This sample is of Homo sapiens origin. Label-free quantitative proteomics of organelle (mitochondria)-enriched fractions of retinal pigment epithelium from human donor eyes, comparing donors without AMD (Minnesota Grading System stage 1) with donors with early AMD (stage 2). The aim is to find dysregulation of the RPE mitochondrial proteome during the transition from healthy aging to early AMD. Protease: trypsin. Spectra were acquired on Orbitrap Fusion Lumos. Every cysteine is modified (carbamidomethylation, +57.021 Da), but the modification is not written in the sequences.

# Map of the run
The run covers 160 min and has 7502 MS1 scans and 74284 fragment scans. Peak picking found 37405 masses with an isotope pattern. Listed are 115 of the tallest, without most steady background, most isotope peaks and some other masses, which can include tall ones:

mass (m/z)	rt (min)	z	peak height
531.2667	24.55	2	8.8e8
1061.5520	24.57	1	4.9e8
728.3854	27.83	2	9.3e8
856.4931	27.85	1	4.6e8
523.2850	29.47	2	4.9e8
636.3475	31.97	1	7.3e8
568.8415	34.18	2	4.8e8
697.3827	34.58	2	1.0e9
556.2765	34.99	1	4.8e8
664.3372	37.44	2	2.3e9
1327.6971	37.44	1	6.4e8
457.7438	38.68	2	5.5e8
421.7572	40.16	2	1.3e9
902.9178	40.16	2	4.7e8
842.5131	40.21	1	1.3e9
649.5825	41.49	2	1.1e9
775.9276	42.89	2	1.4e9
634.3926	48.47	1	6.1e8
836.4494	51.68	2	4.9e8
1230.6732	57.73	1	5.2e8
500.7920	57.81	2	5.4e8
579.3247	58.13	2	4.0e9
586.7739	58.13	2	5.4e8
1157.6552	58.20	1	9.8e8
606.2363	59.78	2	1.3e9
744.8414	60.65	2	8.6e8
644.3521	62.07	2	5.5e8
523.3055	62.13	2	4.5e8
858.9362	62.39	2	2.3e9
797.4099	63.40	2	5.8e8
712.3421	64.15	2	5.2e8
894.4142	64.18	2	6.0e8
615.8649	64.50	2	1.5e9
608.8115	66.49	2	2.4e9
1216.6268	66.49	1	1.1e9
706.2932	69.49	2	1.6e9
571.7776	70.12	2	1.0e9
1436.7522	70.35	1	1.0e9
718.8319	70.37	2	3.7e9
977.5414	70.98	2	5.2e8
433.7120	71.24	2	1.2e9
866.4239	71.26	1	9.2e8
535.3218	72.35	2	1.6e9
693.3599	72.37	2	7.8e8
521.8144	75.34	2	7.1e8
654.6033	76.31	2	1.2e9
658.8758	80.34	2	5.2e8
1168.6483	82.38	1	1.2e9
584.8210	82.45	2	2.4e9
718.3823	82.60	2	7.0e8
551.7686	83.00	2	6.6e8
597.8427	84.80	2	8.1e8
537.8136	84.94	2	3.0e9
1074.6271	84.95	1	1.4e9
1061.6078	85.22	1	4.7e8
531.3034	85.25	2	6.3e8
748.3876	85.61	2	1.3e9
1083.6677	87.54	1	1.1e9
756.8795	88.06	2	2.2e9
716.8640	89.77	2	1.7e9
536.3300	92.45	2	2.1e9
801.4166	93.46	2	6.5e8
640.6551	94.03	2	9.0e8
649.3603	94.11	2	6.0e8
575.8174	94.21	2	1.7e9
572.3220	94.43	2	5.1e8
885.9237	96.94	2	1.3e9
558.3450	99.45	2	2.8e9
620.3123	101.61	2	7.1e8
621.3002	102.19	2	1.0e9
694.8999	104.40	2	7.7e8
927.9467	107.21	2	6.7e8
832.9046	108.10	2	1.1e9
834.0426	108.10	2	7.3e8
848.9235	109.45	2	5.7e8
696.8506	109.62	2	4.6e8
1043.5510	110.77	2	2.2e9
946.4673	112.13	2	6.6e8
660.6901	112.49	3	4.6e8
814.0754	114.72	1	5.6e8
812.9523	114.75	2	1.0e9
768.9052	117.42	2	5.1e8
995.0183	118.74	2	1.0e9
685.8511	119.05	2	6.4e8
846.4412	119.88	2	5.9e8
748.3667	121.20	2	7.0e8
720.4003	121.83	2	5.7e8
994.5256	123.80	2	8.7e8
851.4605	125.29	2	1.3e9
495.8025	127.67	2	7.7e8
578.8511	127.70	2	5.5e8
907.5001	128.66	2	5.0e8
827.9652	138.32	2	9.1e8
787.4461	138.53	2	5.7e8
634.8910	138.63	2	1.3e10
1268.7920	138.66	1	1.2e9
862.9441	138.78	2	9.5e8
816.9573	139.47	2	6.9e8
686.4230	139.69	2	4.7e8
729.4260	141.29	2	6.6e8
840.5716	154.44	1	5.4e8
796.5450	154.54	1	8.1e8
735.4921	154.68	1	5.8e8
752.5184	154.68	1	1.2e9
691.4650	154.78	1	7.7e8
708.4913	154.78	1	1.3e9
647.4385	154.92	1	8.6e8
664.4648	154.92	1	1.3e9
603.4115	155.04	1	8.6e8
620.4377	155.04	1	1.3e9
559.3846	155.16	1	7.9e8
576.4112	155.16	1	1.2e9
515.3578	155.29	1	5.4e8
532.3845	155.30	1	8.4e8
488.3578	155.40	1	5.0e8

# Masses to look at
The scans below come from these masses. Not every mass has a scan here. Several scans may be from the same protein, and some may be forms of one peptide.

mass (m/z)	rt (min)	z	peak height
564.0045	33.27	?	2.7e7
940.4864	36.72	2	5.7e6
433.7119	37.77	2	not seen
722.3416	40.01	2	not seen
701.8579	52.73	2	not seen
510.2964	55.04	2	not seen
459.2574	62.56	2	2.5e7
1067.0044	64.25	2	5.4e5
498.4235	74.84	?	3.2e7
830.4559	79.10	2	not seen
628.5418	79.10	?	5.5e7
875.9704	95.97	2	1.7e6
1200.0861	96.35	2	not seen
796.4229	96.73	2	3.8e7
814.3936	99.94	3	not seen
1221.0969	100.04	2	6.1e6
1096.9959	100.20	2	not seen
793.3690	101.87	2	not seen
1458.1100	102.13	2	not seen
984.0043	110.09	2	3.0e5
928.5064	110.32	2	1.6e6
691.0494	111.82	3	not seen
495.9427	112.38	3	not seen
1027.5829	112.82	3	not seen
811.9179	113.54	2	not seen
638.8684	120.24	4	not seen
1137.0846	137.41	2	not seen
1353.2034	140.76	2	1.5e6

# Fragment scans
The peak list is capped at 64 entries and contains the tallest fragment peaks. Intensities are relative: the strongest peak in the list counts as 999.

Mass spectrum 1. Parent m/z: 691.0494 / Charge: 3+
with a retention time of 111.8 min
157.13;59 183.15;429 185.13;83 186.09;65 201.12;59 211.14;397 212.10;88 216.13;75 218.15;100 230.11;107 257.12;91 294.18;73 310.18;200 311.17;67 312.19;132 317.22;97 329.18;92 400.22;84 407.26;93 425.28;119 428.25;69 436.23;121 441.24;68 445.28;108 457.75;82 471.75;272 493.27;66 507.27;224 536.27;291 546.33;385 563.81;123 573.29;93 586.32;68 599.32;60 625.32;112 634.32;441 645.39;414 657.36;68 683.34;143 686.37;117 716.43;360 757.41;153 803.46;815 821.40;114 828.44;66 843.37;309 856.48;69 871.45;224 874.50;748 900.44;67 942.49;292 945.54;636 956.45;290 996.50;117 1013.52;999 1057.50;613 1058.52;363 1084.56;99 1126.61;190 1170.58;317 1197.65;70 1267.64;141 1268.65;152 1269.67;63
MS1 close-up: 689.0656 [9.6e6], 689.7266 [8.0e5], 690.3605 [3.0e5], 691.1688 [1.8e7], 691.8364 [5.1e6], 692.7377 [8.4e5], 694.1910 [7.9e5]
Leading candidate: SKLEDIANAALAASAVTQVAK
Posterior probability: 99%
Source protein: Sec1 family domain-containing protein 1 (SCFD1, Q8WVM8)
Ion assignments:
b10	1013.52
y8	803.46
y9	874.50
y10	945.54
y6	645.39
y5	546.33
y7	716.43
b9	942.49
b9 2+	471.75
b10 2+	507.27
b8	871.45
b11	1126.61
b7	757.41
b3-NH3	312.19
b11 2+	563.81
b8 2+	436.23
b10-NH3	996.50
b6	686.37
y4	445.28
int. TQ	230.11
y2	218.15
y3	317.22
b5	573.29
int. VTQ	329.18
int. ANA	257.12
int. TQ-H2O	212.10
int. AVTQ	400.22
int. IA	185.13
b2	216.13
b12	1197.65
y4-NH3	428.25
int. VTQ-H2O	311.17
int. AN	186.09
b12 2+	599.32
y2-NH3	201.12
int. IA-CO	157.13
Likely co-fragmented peptide: IPLTICFPEYK/2 at m/z 690.86, with b2 211.14, y2 310.18, b4 425.28, y4 536.27, y5 683.34, y6 843.37, y7 956.45, y8 1057.50, y9 1170.58, y10 1267.64

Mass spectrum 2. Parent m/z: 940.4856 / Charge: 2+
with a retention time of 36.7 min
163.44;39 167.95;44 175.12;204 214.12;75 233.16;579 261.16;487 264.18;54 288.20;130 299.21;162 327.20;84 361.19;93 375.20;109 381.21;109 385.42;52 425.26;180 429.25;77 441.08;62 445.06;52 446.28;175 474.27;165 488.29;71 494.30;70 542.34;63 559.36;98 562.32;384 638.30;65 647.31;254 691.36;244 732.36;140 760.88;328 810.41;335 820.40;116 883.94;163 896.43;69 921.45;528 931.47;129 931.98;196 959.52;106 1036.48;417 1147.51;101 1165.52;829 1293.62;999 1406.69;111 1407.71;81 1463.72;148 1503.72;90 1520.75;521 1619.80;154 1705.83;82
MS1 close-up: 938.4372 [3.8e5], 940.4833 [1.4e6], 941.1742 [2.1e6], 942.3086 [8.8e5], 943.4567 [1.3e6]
Leading candidate: IFVGGIKEDTEEHHLR
Posterior probability: 50%
Alternatives: LFVGGIKEDTEEHHLR (50%)
Source protein: Heterogeneous nuclear ribonucleoproteins A2/B1 (HNRNPA2B1, P22626) (or a close relative)
Ion assignments for the first candidate:
y10	1293.62
y9	1165.52
a2	233.16
y7	921.45
y13	1520.75
b2	261.16
y8	1036.48
y4	562.32
y14 2+	810.41
y13 2+	760.88
y10 2+	647.31
y5	691.36
y1	175.12
parent-NH3 2+	931.98
y3	425.26
a5	446.28
b5	474.27
y15 2+	883.94
int. GIK	299.21
y14	1619.80
y12	1463.72
y12 2+	732.36
y2	288.20
parent-H2O 2+	931.47
y6	820.40
y11	1406.69
b9	959.52
y9-H2O	1147.51
int. FVGG	361.19
y13-NH3	1503.72
int. VGGI	327.20
b15	1705.83
int. VGG	214.12
y10-H2O 2+	638.30

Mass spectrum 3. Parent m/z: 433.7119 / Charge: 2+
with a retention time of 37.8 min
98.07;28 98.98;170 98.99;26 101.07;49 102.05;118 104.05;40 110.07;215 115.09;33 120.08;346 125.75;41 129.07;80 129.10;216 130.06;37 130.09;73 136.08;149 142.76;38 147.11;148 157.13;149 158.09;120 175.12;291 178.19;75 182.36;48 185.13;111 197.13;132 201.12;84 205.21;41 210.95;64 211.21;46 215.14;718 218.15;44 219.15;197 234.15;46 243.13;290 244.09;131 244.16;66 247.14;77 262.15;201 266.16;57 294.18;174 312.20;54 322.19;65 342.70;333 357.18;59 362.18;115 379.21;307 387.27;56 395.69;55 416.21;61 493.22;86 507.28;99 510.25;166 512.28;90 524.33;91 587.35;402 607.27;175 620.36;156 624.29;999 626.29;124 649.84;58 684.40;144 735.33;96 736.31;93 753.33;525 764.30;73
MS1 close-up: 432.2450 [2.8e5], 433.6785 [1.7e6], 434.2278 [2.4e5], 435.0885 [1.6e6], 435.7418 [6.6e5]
Leading candidate: LENMGFR
Posterior probability: 99%
Source protein: Trafficking protein particle complex subunit 6B (TRAPPC6B, Q86SZ2)
Ion assignments:
y5	624.29
a2	215.14
y6	753.33
imm F	120.08
y3	379.21
y1	175.12
b2	243.13
y5-NH3	607.27
y4	510.25
int. EN	244.09
y1-NH3	158.09
imm E	102.05
y3-NH3	362.18
y6-H2O	735.33
y6-NH3	736.31
y4-NH3	493.22
y2	322.19
b3	357.18
imm M	104.05

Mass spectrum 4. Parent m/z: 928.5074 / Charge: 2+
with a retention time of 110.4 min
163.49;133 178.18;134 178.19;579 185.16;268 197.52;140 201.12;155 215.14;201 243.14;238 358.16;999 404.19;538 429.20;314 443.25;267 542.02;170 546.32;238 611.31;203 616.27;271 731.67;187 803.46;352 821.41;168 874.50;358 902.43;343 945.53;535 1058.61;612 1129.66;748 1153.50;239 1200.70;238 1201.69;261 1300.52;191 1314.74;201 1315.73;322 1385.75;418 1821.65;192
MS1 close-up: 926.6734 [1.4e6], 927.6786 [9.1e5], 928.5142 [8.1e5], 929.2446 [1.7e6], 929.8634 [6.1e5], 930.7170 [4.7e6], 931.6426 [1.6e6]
Relative to scan 1, this peptide measures about 215.13 Da lighter. Recurring here: that scan's y5, y8, y9 and y10. Shifted by that mass: that scan's b5 to 358.16 (b3 here).
Leading candidate: LEDIANAALAASAVTQVAK
Posterior probability: 99%
Source protein: Sec1 family domain-containing protein 1 (SCFD1, Q8WVM8)
Ion assignments:
b3	358.16
y12	1129.66
y11	1058.61
y10	945.53
y15	1385.75
y9	874.50
y8	803.46
y14 isotope	1315.73
int. EDIA	429.20
y13 isotope	1201.69
y5	546.32
y13	1200.70
b2	243.14
a2	215.14
y14	1314.74
y2-NH3	201.12

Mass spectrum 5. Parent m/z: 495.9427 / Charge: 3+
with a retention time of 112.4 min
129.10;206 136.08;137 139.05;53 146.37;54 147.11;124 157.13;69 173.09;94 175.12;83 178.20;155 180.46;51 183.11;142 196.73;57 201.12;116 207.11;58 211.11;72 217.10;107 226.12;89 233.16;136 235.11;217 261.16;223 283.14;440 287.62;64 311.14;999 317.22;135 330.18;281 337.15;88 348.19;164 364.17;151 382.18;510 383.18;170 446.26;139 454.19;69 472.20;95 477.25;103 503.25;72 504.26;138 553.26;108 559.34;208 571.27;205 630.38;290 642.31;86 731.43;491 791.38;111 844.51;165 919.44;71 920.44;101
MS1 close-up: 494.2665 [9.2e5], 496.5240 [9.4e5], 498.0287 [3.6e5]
Leading candidate: EVENVAITALEGLK
Posterior probability: 99%
Source protein: Creatine kinase S-type, mitochondrial (CKMT2, P17540)
Ion assignments:
y7	731.43
y6	630.38
y5	559.34
y1-H2O	129.10
b5	571.27
y8	844.51
y4	446.26
y3	317.22
y1	147.11
a2	201.12
b5-H2O	553.26
b4	472.20
b6	642.31
b2-H2O	211.11
b4-H2O	454.19

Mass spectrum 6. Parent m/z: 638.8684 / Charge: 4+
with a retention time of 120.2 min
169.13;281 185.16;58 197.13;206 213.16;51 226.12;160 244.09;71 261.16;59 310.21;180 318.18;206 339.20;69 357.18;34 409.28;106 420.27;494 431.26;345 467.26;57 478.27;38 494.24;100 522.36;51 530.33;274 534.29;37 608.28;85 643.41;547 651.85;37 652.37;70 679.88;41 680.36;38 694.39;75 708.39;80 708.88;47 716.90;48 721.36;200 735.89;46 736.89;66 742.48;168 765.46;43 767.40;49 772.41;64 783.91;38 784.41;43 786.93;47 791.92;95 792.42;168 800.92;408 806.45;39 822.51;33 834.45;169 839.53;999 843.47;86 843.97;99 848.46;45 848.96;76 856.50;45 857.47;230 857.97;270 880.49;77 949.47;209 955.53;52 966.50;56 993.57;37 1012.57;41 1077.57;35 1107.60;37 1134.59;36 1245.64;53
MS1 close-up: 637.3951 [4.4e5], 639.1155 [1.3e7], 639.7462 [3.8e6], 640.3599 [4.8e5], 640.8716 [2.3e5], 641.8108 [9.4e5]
Leading candidate: NELHNLLDKPQLQGIPVLVLGNK
Posterior probability: 99%
Source protein: ADP-ribosylation factor-like protein 8A (ARL8A, Q96BM9) (or a close relative)
Ion assignments:
y8	839.53
y6	643.41
y8 2+	420.27
b14 2+	800.92
y4	431.26
int. PV-CO	169.13
y5	530.33
b15 2+ isotope	857.97
b15 2+	857.47
b8	949.47
y3	318.18
int. PV	197.13
b6	721.36
int. IPV	310.21
b7	834.45
y7	742.48
b14-NH3 2+	792.42
int. PQ	226.12
int. PVLV	409.28
b4	494.24
b14-H2O 2+	791.92
b5	608.28
b12 2+	708.39
b15-NH3 2+	848.96
b2	244.09
int. PQL	339.20
b13 2+	772.41
y2	261.16
int. VL-CO	185.16
int. PQLQ	467.26
b17 2+	955.53
int. PVLVL	522.36
int. VL	213.16
b15-H2O 2+	848.46
a7	806.45
b14 3+	534.29
b11 2+	651.85
b9	1077.57
b3	357.18
y8-NH3	822.51

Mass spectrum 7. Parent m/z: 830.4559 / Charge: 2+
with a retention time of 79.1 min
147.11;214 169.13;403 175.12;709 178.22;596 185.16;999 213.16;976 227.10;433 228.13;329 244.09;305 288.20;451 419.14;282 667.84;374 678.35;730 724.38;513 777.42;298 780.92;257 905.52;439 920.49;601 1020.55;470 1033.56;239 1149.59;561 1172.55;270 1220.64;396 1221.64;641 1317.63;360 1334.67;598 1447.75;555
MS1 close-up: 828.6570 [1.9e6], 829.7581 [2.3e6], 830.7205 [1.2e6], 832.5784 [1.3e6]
Leading candidate: VLLNAEDKVFNEIR
Posterior probability: 99%
Source protein: Vacuolar protein sorting-associated protein 33B (VPS33B, Q9H267)
Ion assignments:
a2	185.16
b2	213.16
y5	678.35
y1	175.12
y11	1334.67
y9	1149.59
y12	1447.75
y12 2+	724.38
y8	1020.55
y2	288.20
y7	905.52
y10	1220.64
y11 2+	667.84
y11-NH3	1317.63
int. LN	228.13
int. NE	244.09
y6	777.42
y13 2+	780.92

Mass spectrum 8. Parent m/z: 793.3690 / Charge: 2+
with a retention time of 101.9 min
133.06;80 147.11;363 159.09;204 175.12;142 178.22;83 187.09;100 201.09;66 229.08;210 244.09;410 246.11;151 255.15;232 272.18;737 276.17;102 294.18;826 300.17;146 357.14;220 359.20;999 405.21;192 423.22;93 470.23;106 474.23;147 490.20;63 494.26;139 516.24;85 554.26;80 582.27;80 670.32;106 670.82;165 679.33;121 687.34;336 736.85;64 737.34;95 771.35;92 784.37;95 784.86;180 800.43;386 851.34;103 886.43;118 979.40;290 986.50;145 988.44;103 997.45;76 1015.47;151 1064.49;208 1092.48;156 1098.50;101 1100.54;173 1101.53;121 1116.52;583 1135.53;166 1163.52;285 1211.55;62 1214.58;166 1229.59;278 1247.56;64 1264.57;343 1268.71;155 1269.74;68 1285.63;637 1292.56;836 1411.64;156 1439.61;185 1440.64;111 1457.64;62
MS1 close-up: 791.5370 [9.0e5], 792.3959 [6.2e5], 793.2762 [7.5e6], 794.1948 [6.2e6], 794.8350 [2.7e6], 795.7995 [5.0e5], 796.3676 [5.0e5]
Leading candidate: unidentified

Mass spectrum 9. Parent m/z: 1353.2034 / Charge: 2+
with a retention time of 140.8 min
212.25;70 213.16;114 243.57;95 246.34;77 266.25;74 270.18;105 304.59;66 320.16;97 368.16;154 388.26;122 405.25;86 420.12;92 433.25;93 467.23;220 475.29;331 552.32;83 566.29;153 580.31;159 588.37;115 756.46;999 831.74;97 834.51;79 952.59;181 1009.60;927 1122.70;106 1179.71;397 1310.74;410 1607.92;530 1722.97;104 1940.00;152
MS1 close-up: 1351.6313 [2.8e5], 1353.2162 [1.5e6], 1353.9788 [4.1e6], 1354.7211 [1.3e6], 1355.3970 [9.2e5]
Leading candidate: IVGYFVSGCDPSIMGIGPVPAISGALK
Posterior probability: 99%
Source protein: 3-ketoacyl-CoA thiolase, mitochondrial (ACAA2, P42765)
Ion assignments:
y8	756.46
y11	1009.60
y17	1607.92
y14	1310.74
y13	1179.71
y5	475.29
int. VGYF	467.23
y10	952.59
b5	580.31
int. GYF	368.16
y20	1940.00
y4	388.26
y6	588.37
b2	213.16
y12	1122.70
b3	270.18
y18	1722.97
int. VGY	320.16
b4	433.25
a4	405.25
a5	552.32

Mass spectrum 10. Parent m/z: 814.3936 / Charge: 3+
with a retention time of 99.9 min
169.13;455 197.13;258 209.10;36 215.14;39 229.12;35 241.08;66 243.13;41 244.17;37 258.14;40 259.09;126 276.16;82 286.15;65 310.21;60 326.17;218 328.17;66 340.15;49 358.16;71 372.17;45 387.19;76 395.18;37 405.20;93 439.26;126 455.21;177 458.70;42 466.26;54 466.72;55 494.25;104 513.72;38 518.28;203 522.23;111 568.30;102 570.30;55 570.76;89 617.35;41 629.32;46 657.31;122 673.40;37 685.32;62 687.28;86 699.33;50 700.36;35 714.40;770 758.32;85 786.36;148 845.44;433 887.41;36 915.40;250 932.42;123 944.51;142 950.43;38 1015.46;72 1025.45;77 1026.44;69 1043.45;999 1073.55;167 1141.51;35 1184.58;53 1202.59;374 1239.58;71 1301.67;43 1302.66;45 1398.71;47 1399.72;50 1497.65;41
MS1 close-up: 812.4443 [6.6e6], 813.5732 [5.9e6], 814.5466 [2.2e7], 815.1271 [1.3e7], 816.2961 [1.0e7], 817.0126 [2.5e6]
Leading candidate: VWAHYEEQPVEEVMPVLEEK
Posterior probability: 99%
Source protein: Staphylococcal nuclease domain-containing protein 1 (SND1, Q7KZF4)
Ion assignments:
b8	1043.45
y6	714.40
int. PV-CO	169.13
y7	845.44
y10	1202.59
int. PV	197.13
b7	915.40
int. PVE	326.17
y4	518.28
int. PVEE	455.21
y9	1073.55
b6	786.36
y8	944.51
int. EE	259.09
int. PVLE	439.26
b5	657.31
b8 2+	522.23
b4	494.25
int. PVLEE	568.30
y3	405.20
b9 2+	570.76
y2	276.16
b8-H2O	1025.45
y3-H2O	387.19
a8	1015.46
b10	1239.58
int. VEE	358.16
b8-NH3	1026.44
int. EE-H2O	241.08
int. VMP	328.17
b2	286.15
int. PVEEVM	685.32
int. PVL	310.21
a4	466.26
y10-H2O	1184.58
y12 isotope	1399.72
int. VEE-H2O	340.15
y12	1398.71
a5	629.32
y11 isotope	1302.66
y11	1301.67
int. LE	243.13
y5	617.35
y2-H2O	258.14
int. LE-CO	215.14
b8-NH3 2+	513.72
int. WAH	395.18
a7	887.41
int. AH	209.10
int. VE	229.12

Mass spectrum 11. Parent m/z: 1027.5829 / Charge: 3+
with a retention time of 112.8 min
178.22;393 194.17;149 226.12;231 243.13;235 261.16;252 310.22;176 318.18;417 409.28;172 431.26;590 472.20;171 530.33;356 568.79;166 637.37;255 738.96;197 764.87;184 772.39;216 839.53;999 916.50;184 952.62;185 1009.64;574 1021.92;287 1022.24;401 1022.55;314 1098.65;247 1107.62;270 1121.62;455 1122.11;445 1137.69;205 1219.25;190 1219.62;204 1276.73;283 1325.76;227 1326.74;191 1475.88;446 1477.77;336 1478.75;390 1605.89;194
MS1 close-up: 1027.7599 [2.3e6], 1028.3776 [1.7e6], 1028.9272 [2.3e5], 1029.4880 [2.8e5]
Against scan 6, this peptide measures about 528.28 Da heavier. The peaks in common include that scan's y2, y3, y4, y5 and y8. Shifted by that mass, divided by the ion's charge: scan 6's b2 to 772.39 (b7 here), b8 to 1477.77 (b13 here), b15 2+ to 1121.62 (b20 2+ here).
Leading candidate: IEASKNELHNLLDKPQLQGIPVLVLGNK
Posterior probability: 99%
Source protein: ADP-ribosylation factor-like protein 8A (ARL8A, Q96BM9)
Ion assignments:
y8	839.53
y4	431.26
y10	1009.64
b20 2+	1121.62
y14	1475.88
y3	318.18
y5	530.33
b13	1477.77
parent-NH3 3+	1021.92
y23 2+	1276.73
int. PQLQGI	637.37
y2	261.16
y20 2+	1098.65
b2	243.13
int. PQ	226.12
b24 2+	1325.76
b7	772.39
y11	1137.69
b14	1605.89
y9	952.62
int. PVLV	409.28
b10 2+	568.79

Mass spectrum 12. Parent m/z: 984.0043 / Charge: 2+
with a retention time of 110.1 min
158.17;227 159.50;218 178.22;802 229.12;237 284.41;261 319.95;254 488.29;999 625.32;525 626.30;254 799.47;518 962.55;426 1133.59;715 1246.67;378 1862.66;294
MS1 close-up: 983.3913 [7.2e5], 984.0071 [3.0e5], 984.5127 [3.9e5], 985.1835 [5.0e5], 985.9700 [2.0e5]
Leading candidate: SFSRN[Deamidated]QLGNYPTLPLMK
Posterior probability: 65%
Alternatives: SFSRNQ[Deamidated]LGNYPTLPLMK (10%); none of these (25%)
Source protein: SAM and SH3 domain-containing protein 1 (SASH1, O94885), if the peptide is right
Ion assignments for the first candidate:
y4	488.29
y10	1133.59
y7	799.47
y8	962.55
y11	1246.67

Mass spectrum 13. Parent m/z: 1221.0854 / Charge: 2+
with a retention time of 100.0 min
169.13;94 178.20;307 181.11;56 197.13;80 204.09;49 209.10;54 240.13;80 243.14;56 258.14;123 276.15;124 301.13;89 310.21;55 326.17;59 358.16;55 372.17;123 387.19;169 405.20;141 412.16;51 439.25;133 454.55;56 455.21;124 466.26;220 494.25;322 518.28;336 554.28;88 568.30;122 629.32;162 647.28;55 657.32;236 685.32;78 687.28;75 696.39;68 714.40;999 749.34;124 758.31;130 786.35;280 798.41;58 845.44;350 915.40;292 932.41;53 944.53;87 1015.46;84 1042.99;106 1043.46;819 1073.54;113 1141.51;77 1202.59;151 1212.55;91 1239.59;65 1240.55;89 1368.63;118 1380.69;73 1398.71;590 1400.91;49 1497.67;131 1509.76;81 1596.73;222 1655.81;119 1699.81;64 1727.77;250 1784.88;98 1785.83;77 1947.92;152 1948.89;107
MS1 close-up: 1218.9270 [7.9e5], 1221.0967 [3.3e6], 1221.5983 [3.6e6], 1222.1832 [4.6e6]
The same neutral mass as scan 10, in a different charge state and at about the same time. The peaks in common include that scan's y3, y4, y6, y7, y8, y9, y10 and y12.
Leading candidate: VWAHYEEQPVEEVMPVLEEK
Posterior probability: 99%
Source protein: Staphylococcal nuclease domain-containing protein 1 (SND1, Q7KZF4)
Ion assignments:
y6	714.40
b8	1043.46
y12	1398.71
y7	845.44
y4	518.28
b4	494.25
b7	915.40
b6	786.35
b14	1727.77
b5	657.32
b13	1596.73
a4	466.26
y3-H2O	387.19
a5	629.32
y16	1947.92
y10	1202.59
y3	405.20
int. PVLE	439.25
b12	1497.67
y2	276.15
int. PVEE	455.21
b12 2+	749.34
y2-H2O	258.14
int. PVLEE	568.30
y14	1655.81
b11	1368.63
y9	1073.54
y17 2+	1042.99
y15	1784.88
int. PV-CO	169.13
parent-NH3 2+	1212.55
int. HY	301.13
int. PVEEV	554.28
y8	944.53
a8	1015.46
y13-NH3	1509.76
int. PV	197.13
int. PVEEVM	685.32
y12-H2O	1380.69
y6-H2O	696.39
b10	1239.59
int. PVE	326.17
int. LE	243.14
int. AH-CO	181.11
int. PVL	310.21
int. AH	209.10

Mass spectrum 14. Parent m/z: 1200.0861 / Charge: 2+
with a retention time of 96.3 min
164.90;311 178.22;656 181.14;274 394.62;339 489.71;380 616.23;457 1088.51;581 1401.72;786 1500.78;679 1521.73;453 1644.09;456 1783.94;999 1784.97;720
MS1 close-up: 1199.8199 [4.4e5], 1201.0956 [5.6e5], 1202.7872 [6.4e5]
Leading candidate: TPEQCPSVVSLLSESYNPHVR
Posterior probability: 60%
Alternatives: none of these (40%)
Source protein: 26S proteasome non-ATPase regulatory subunit 1 (PSMD1, Q99460), if the peptide is right
Ion assignments:
y16	1783.94
y12	1401.72
y13	1500.78
y9	1088.51
b5	616.23

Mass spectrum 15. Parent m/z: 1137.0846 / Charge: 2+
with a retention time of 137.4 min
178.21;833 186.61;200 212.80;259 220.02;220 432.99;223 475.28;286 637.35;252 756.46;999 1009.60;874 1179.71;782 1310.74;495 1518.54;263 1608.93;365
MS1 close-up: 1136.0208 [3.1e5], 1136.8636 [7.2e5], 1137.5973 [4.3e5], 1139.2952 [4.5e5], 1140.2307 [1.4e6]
Compared with scan 9, this peptide measures about 432.24 Da lighter. The peaks in common include scan 9's y5, y8, y11, y13 and y14.
Leading candidate: FVSGCDPSIMGIGPVPAISGALK
Posterior probability: 60%
Alternatives: none of these (40%)
Source protein: 3-ketoacyl-CoA thiolase, mitochondrial (ACAA2, P42765), if the peptide is right
Ion assignments:
y8	756.46
y11	1009.60
y13	1179.71
y14	1310.74
y5	475.28

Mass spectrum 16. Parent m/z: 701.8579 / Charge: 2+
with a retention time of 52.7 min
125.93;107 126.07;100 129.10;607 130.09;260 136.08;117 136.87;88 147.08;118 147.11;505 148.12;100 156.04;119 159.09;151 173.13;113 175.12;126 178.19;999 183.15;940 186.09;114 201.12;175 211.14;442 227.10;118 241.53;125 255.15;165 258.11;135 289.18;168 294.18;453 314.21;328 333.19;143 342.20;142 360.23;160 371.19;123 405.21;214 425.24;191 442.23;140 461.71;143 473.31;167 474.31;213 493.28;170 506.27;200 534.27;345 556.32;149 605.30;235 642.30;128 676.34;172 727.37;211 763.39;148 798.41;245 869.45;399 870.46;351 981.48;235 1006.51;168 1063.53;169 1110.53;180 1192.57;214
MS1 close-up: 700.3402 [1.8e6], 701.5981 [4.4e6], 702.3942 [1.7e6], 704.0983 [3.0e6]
Leading candidate: AFIWSASLNEHK
Posterior probability: 90%
Source protein: Zinc finger protein 595 (ZNF595, Q8IYB9)
Ion assignments:
y1-H2O	129.10
y1	147.11
y1-NH3	130.09
y7	798.41
b5	605.30
y6	727.37
b6	676.34
imm W	159.09
b7	763.39
y1 isotope	148.12

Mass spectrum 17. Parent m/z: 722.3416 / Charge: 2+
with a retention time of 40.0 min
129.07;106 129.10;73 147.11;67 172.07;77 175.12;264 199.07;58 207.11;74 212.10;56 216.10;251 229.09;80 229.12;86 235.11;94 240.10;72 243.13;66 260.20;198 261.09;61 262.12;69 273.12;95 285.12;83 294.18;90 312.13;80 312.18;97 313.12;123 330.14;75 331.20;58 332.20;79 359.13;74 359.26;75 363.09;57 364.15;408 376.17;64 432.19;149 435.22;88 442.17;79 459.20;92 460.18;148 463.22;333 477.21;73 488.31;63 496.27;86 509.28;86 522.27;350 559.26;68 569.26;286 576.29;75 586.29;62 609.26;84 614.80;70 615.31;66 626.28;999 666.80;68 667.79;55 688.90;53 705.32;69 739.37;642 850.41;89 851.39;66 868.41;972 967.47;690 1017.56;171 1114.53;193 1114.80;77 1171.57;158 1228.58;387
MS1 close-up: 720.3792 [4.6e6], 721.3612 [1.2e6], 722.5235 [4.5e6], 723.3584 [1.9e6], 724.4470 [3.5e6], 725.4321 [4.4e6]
Leading candidate: TNGGFVELGPCHR
Posterior probability: 99%
Source protein: N-acetylgalactosaminyltransferase 7 (GALNT7, Q86SF2)
Ion assignments:
y5	626.28
y7	868.41
y8	967.47
y6	739.37
y11	1228.58
y4	569.26
y1	175.12
b2	216.10
y9	1114.53
y10	1171.57
b5-NH3	460.18
b4-NH3	313.12
y2	312.18
b3	273.12
b5-H2O	459.20
y7-H2O	850.41
int. VE	229.12
y5-NH3	609.26
int. NGG	229.09
b4-H2O	312.13
int. NG	172.07
b4	330.14
b5	477.21
y11 2+	614.80
b7	705.32
int. GGF	262.12
b6-NH3	559.26
int. EL	243.13
y7-NH3	851.39
y10 2+	586.29
b2-NH3	199.07

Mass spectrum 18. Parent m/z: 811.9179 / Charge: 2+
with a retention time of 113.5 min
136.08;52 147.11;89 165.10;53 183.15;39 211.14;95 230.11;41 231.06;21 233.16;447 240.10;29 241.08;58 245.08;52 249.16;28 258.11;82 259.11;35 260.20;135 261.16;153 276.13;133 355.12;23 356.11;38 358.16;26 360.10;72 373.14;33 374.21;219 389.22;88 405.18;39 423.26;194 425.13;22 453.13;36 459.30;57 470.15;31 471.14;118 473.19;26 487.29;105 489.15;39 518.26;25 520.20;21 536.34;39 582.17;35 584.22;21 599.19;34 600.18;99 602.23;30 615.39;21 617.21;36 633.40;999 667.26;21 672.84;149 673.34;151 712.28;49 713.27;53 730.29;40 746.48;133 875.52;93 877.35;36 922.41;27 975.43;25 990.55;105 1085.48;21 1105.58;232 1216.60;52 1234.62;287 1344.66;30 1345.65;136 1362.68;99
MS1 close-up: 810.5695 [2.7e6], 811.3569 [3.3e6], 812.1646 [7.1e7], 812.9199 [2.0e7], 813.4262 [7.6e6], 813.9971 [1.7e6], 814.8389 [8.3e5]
Leading candidate: LFQEDDEIPLYLK
Posterior probability: 99%
Source protein: Cytochrome c oxidase subunit 7A2, mitochondrial (COX7A2, P14406)
Ion assignments:
y5	633.40
a2	233.16
y10	1234.62
y9	1105.58
int. PLY	374.21
y3	423.26
b2	261.16
y11-H2O 2+ isotope	673.34
y11-H2O 2+	672.84
y2	260.20
int. FQ	276.13
y6	746.48
int. IPLY	487.29
y8	990.55
y11	1362.68
int. IP	211.14
y7	875.52
y1	147.11
b3	389.22
int. QE	258.11
int. EDD	360.10
int. ED	245.08
y10-H2O	1216.60
imm Y	136.08
int. QE-CO	230.11
int. IP-CO	183.15
int. EDDE	489.15
int. FQE	405.18
y4	536.34
b7	877.35
int. QED	373.14
y11-H2O	1344.66
int. QE-H2O	240.10
int. DEI	358.16
int. DDEI	473.19
b4	518.26
int. QED-H2O	355.12
int. FQED	520.20
int. DD	231.06

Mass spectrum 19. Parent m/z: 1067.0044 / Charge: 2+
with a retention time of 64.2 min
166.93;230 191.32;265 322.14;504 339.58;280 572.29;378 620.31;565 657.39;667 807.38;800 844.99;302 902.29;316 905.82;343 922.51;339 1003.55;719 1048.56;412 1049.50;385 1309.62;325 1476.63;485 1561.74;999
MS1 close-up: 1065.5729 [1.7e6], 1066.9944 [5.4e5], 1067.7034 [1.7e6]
Leading candidate: SAYLHPQQFDCEPGVLGSK
Posterior probability: 60%
Alternatives: none of these (40%)
Source protein: Tripartite motif-containing protein 26 (TRIM26, Q12899), if the peptide is right
Ion assignments:
y14	1561.74
y7	657.39
b3	322.14
b12	1476.63
b5	572.29

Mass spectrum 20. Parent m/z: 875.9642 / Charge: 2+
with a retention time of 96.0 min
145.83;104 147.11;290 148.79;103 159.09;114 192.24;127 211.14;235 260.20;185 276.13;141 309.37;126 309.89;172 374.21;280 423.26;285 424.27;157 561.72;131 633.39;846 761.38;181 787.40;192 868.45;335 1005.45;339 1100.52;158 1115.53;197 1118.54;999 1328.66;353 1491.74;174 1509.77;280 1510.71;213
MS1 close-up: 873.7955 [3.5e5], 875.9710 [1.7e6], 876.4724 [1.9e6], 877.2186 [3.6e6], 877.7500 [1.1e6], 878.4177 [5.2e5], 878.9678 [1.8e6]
Relative to scan 18, this peptide measures about 128.09 Da heavier. The peaks in common include scan 18's y1, y2, y3 and y5. Moved by the same mass: scan 18's b7 to 1005.45 (b8 here).
Leading candidate: KLFQEDDEIPLYLK
Posterior probability: 99%
Source protein: Cytochrome c oxidase subunit 7A2, mitochondrial (COX7A2, P14406)
Ion assignments:
b9	1118.54
y5	633.39
b11	1328.66
b8	1005.45
y1	147.11
y3	423.26
int. PLY	374.21
int. IP	211.14
y2	260.20
b6	761.38
b12	1491.74
b9-H2O	1100.52
int. FQ	276.13

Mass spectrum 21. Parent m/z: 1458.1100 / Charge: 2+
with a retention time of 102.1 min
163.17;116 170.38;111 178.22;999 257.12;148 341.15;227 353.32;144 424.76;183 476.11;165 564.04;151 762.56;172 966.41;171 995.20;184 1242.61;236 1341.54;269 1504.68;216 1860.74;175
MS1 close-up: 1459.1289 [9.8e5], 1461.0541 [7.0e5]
Leading candidate: QSAALDPADWPDGSYPTFDGSSNCNSR
Posterior probability: 60%
Alternatives: none of these (40%)
Source protein: SAM and SH3 domain-containing protein 1 (SASH1, O94885), if the peptide is right
Ion assignments:
y12	1341.54
b4-NH3	341.15
y17	1860.74

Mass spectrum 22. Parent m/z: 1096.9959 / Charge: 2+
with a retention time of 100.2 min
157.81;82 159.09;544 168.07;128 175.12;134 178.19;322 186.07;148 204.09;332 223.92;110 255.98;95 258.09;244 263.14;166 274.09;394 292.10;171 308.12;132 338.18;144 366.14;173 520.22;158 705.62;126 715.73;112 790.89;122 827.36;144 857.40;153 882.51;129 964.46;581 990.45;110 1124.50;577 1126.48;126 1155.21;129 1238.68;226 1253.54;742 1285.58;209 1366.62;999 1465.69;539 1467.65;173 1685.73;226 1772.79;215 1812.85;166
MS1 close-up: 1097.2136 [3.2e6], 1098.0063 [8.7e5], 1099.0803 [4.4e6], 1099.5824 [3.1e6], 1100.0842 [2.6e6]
Leading candidate: YAWSGYVIECPNCGVVYR
Posterior probability: 90%
Source protein: Zinc finger FYVE domain-containing protein 1 (ZFYVE1, Q9HBF4)
Ion assignments:
y11	1366.62
y10	1253.54
y8	964.46
y9	1124.50
imm W	159.09
y12	1465.69
int. CP	258.09
y15	1772.79
int. YV	263.14
y2	338.18
y1	175.12
int. SGY	308.12

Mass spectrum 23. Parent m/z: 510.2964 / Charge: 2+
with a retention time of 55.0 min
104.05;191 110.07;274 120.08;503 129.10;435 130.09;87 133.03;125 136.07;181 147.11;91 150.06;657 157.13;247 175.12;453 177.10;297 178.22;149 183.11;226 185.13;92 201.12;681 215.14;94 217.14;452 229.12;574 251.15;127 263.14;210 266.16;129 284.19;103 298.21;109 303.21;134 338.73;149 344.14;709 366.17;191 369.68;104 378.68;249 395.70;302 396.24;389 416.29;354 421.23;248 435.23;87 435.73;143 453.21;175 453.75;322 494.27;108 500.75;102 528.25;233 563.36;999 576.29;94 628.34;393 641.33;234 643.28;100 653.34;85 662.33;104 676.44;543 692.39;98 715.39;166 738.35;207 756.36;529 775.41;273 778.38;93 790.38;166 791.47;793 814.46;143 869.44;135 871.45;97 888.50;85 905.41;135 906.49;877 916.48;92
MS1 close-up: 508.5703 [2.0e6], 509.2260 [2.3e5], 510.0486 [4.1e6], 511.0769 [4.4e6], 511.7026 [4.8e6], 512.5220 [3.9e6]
Leading candidate: LDDLFLKR
Posterior probability: 99%
Source protein: Leucine-rich PPR motif-containing protein, mitochondrial (LRPPRC, P42704)
Ion assignments:
y4	563.36
y7	906.49
y6	791.47
b3	344.14
a2	201.12
b2	229.12
y5	676.44
imm F	120.08
y1	175.12
y6 2+	396.24
y3	416.29
y7 2+	453.75
y5 2+	338.73
y2	303.21

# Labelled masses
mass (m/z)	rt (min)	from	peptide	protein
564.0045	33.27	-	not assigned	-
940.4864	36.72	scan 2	IFVGGIKEDTEEHHLR (I or L uncertain)	HNRNPA2B1 (or a close relative)
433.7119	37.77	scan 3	LENMGFR	TRAPPC6B
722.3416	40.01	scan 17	TNGGFVELGPCHR	GALNT7
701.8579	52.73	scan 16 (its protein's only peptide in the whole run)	AFIWSASLNEHK	ZNF595 (rests on one peptide)
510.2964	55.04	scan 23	LDDLFLKR	LRPPRC
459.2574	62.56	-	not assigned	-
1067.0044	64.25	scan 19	SAYLHPQQFDCEPGVLGSK (uncertain)	TRIM26, if the peptide is right
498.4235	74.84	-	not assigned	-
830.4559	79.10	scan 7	VLLNAEDKVFNEIR	VPS33B
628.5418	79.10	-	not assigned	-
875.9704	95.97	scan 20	KLFQEDDEIPLYLK	COX7A2
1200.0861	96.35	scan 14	TPEQCPSVVSLLSESYNPHVR (uncertain)	PSMD1, if the peptide is right
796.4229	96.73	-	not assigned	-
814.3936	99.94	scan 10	VWAHYEEQPVEEVMPVLEEK	SND1
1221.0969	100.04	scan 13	VWAHYEEQPVEEVMPVLEEK	SND1
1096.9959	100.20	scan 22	YAWSGYVIECPNCGVVYR	ZFYVE1
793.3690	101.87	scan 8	not assigned	-
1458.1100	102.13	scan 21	QSAALDPADWPDGSYPTFDGSSNCNSR (uncertain)	SASH1, if the peptide is right
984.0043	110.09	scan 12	SFSRN[Deamidated]QLGNYPTLPLMK (uncertain)	SASH1, if the peptide is right
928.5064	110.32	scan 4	LEDIANAALAASAVTQVAK	SCFD1
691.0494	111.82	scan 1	SKLEDIANAALAASAVTQVAK	SCFD1
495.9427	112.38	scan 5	EVENVAITALEGLK	CKMT2
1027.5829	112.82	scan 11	IEASKNELHNLLDKPQLQGIPVLVLGNK	ARL8A
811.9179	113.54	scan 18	LFQEDDEIPLYLK	COX7A2
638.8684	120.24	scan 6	NELHNLLDKPQLQGIPVLVLGNK	ARL8A (or a close relative)
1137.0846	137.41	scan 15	FVSGCDPSIMGIGPVPAISGALK (uncertain)	ACAA2, if the peptide is right
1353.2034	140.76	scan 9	IVGYFVSGCDPSIMGIGPVPAISGALK	ACAA2

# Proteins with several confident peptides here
- Scans 1 and 4: 2 peptides of Sec1 family domain-containing protein 1 (SCFD1, Q8WVM8). These scans cover residues 125-145 of its 642 residues.
- Scans 6 and 11: 2 peptides of ADP-ribosylation factor-like protein 8A (ARL8A, Q96BM9). These scans cover residues 104-131 of its 186 residues. 1 of the peptides could also come from a close relative.
- Scans 18 and 20: 2 peptides of Cytochrome c oxidase subunit 7A2, mitochondrial (COX7A2, P14406). These scans cover residues 33-46 of its 83 residues.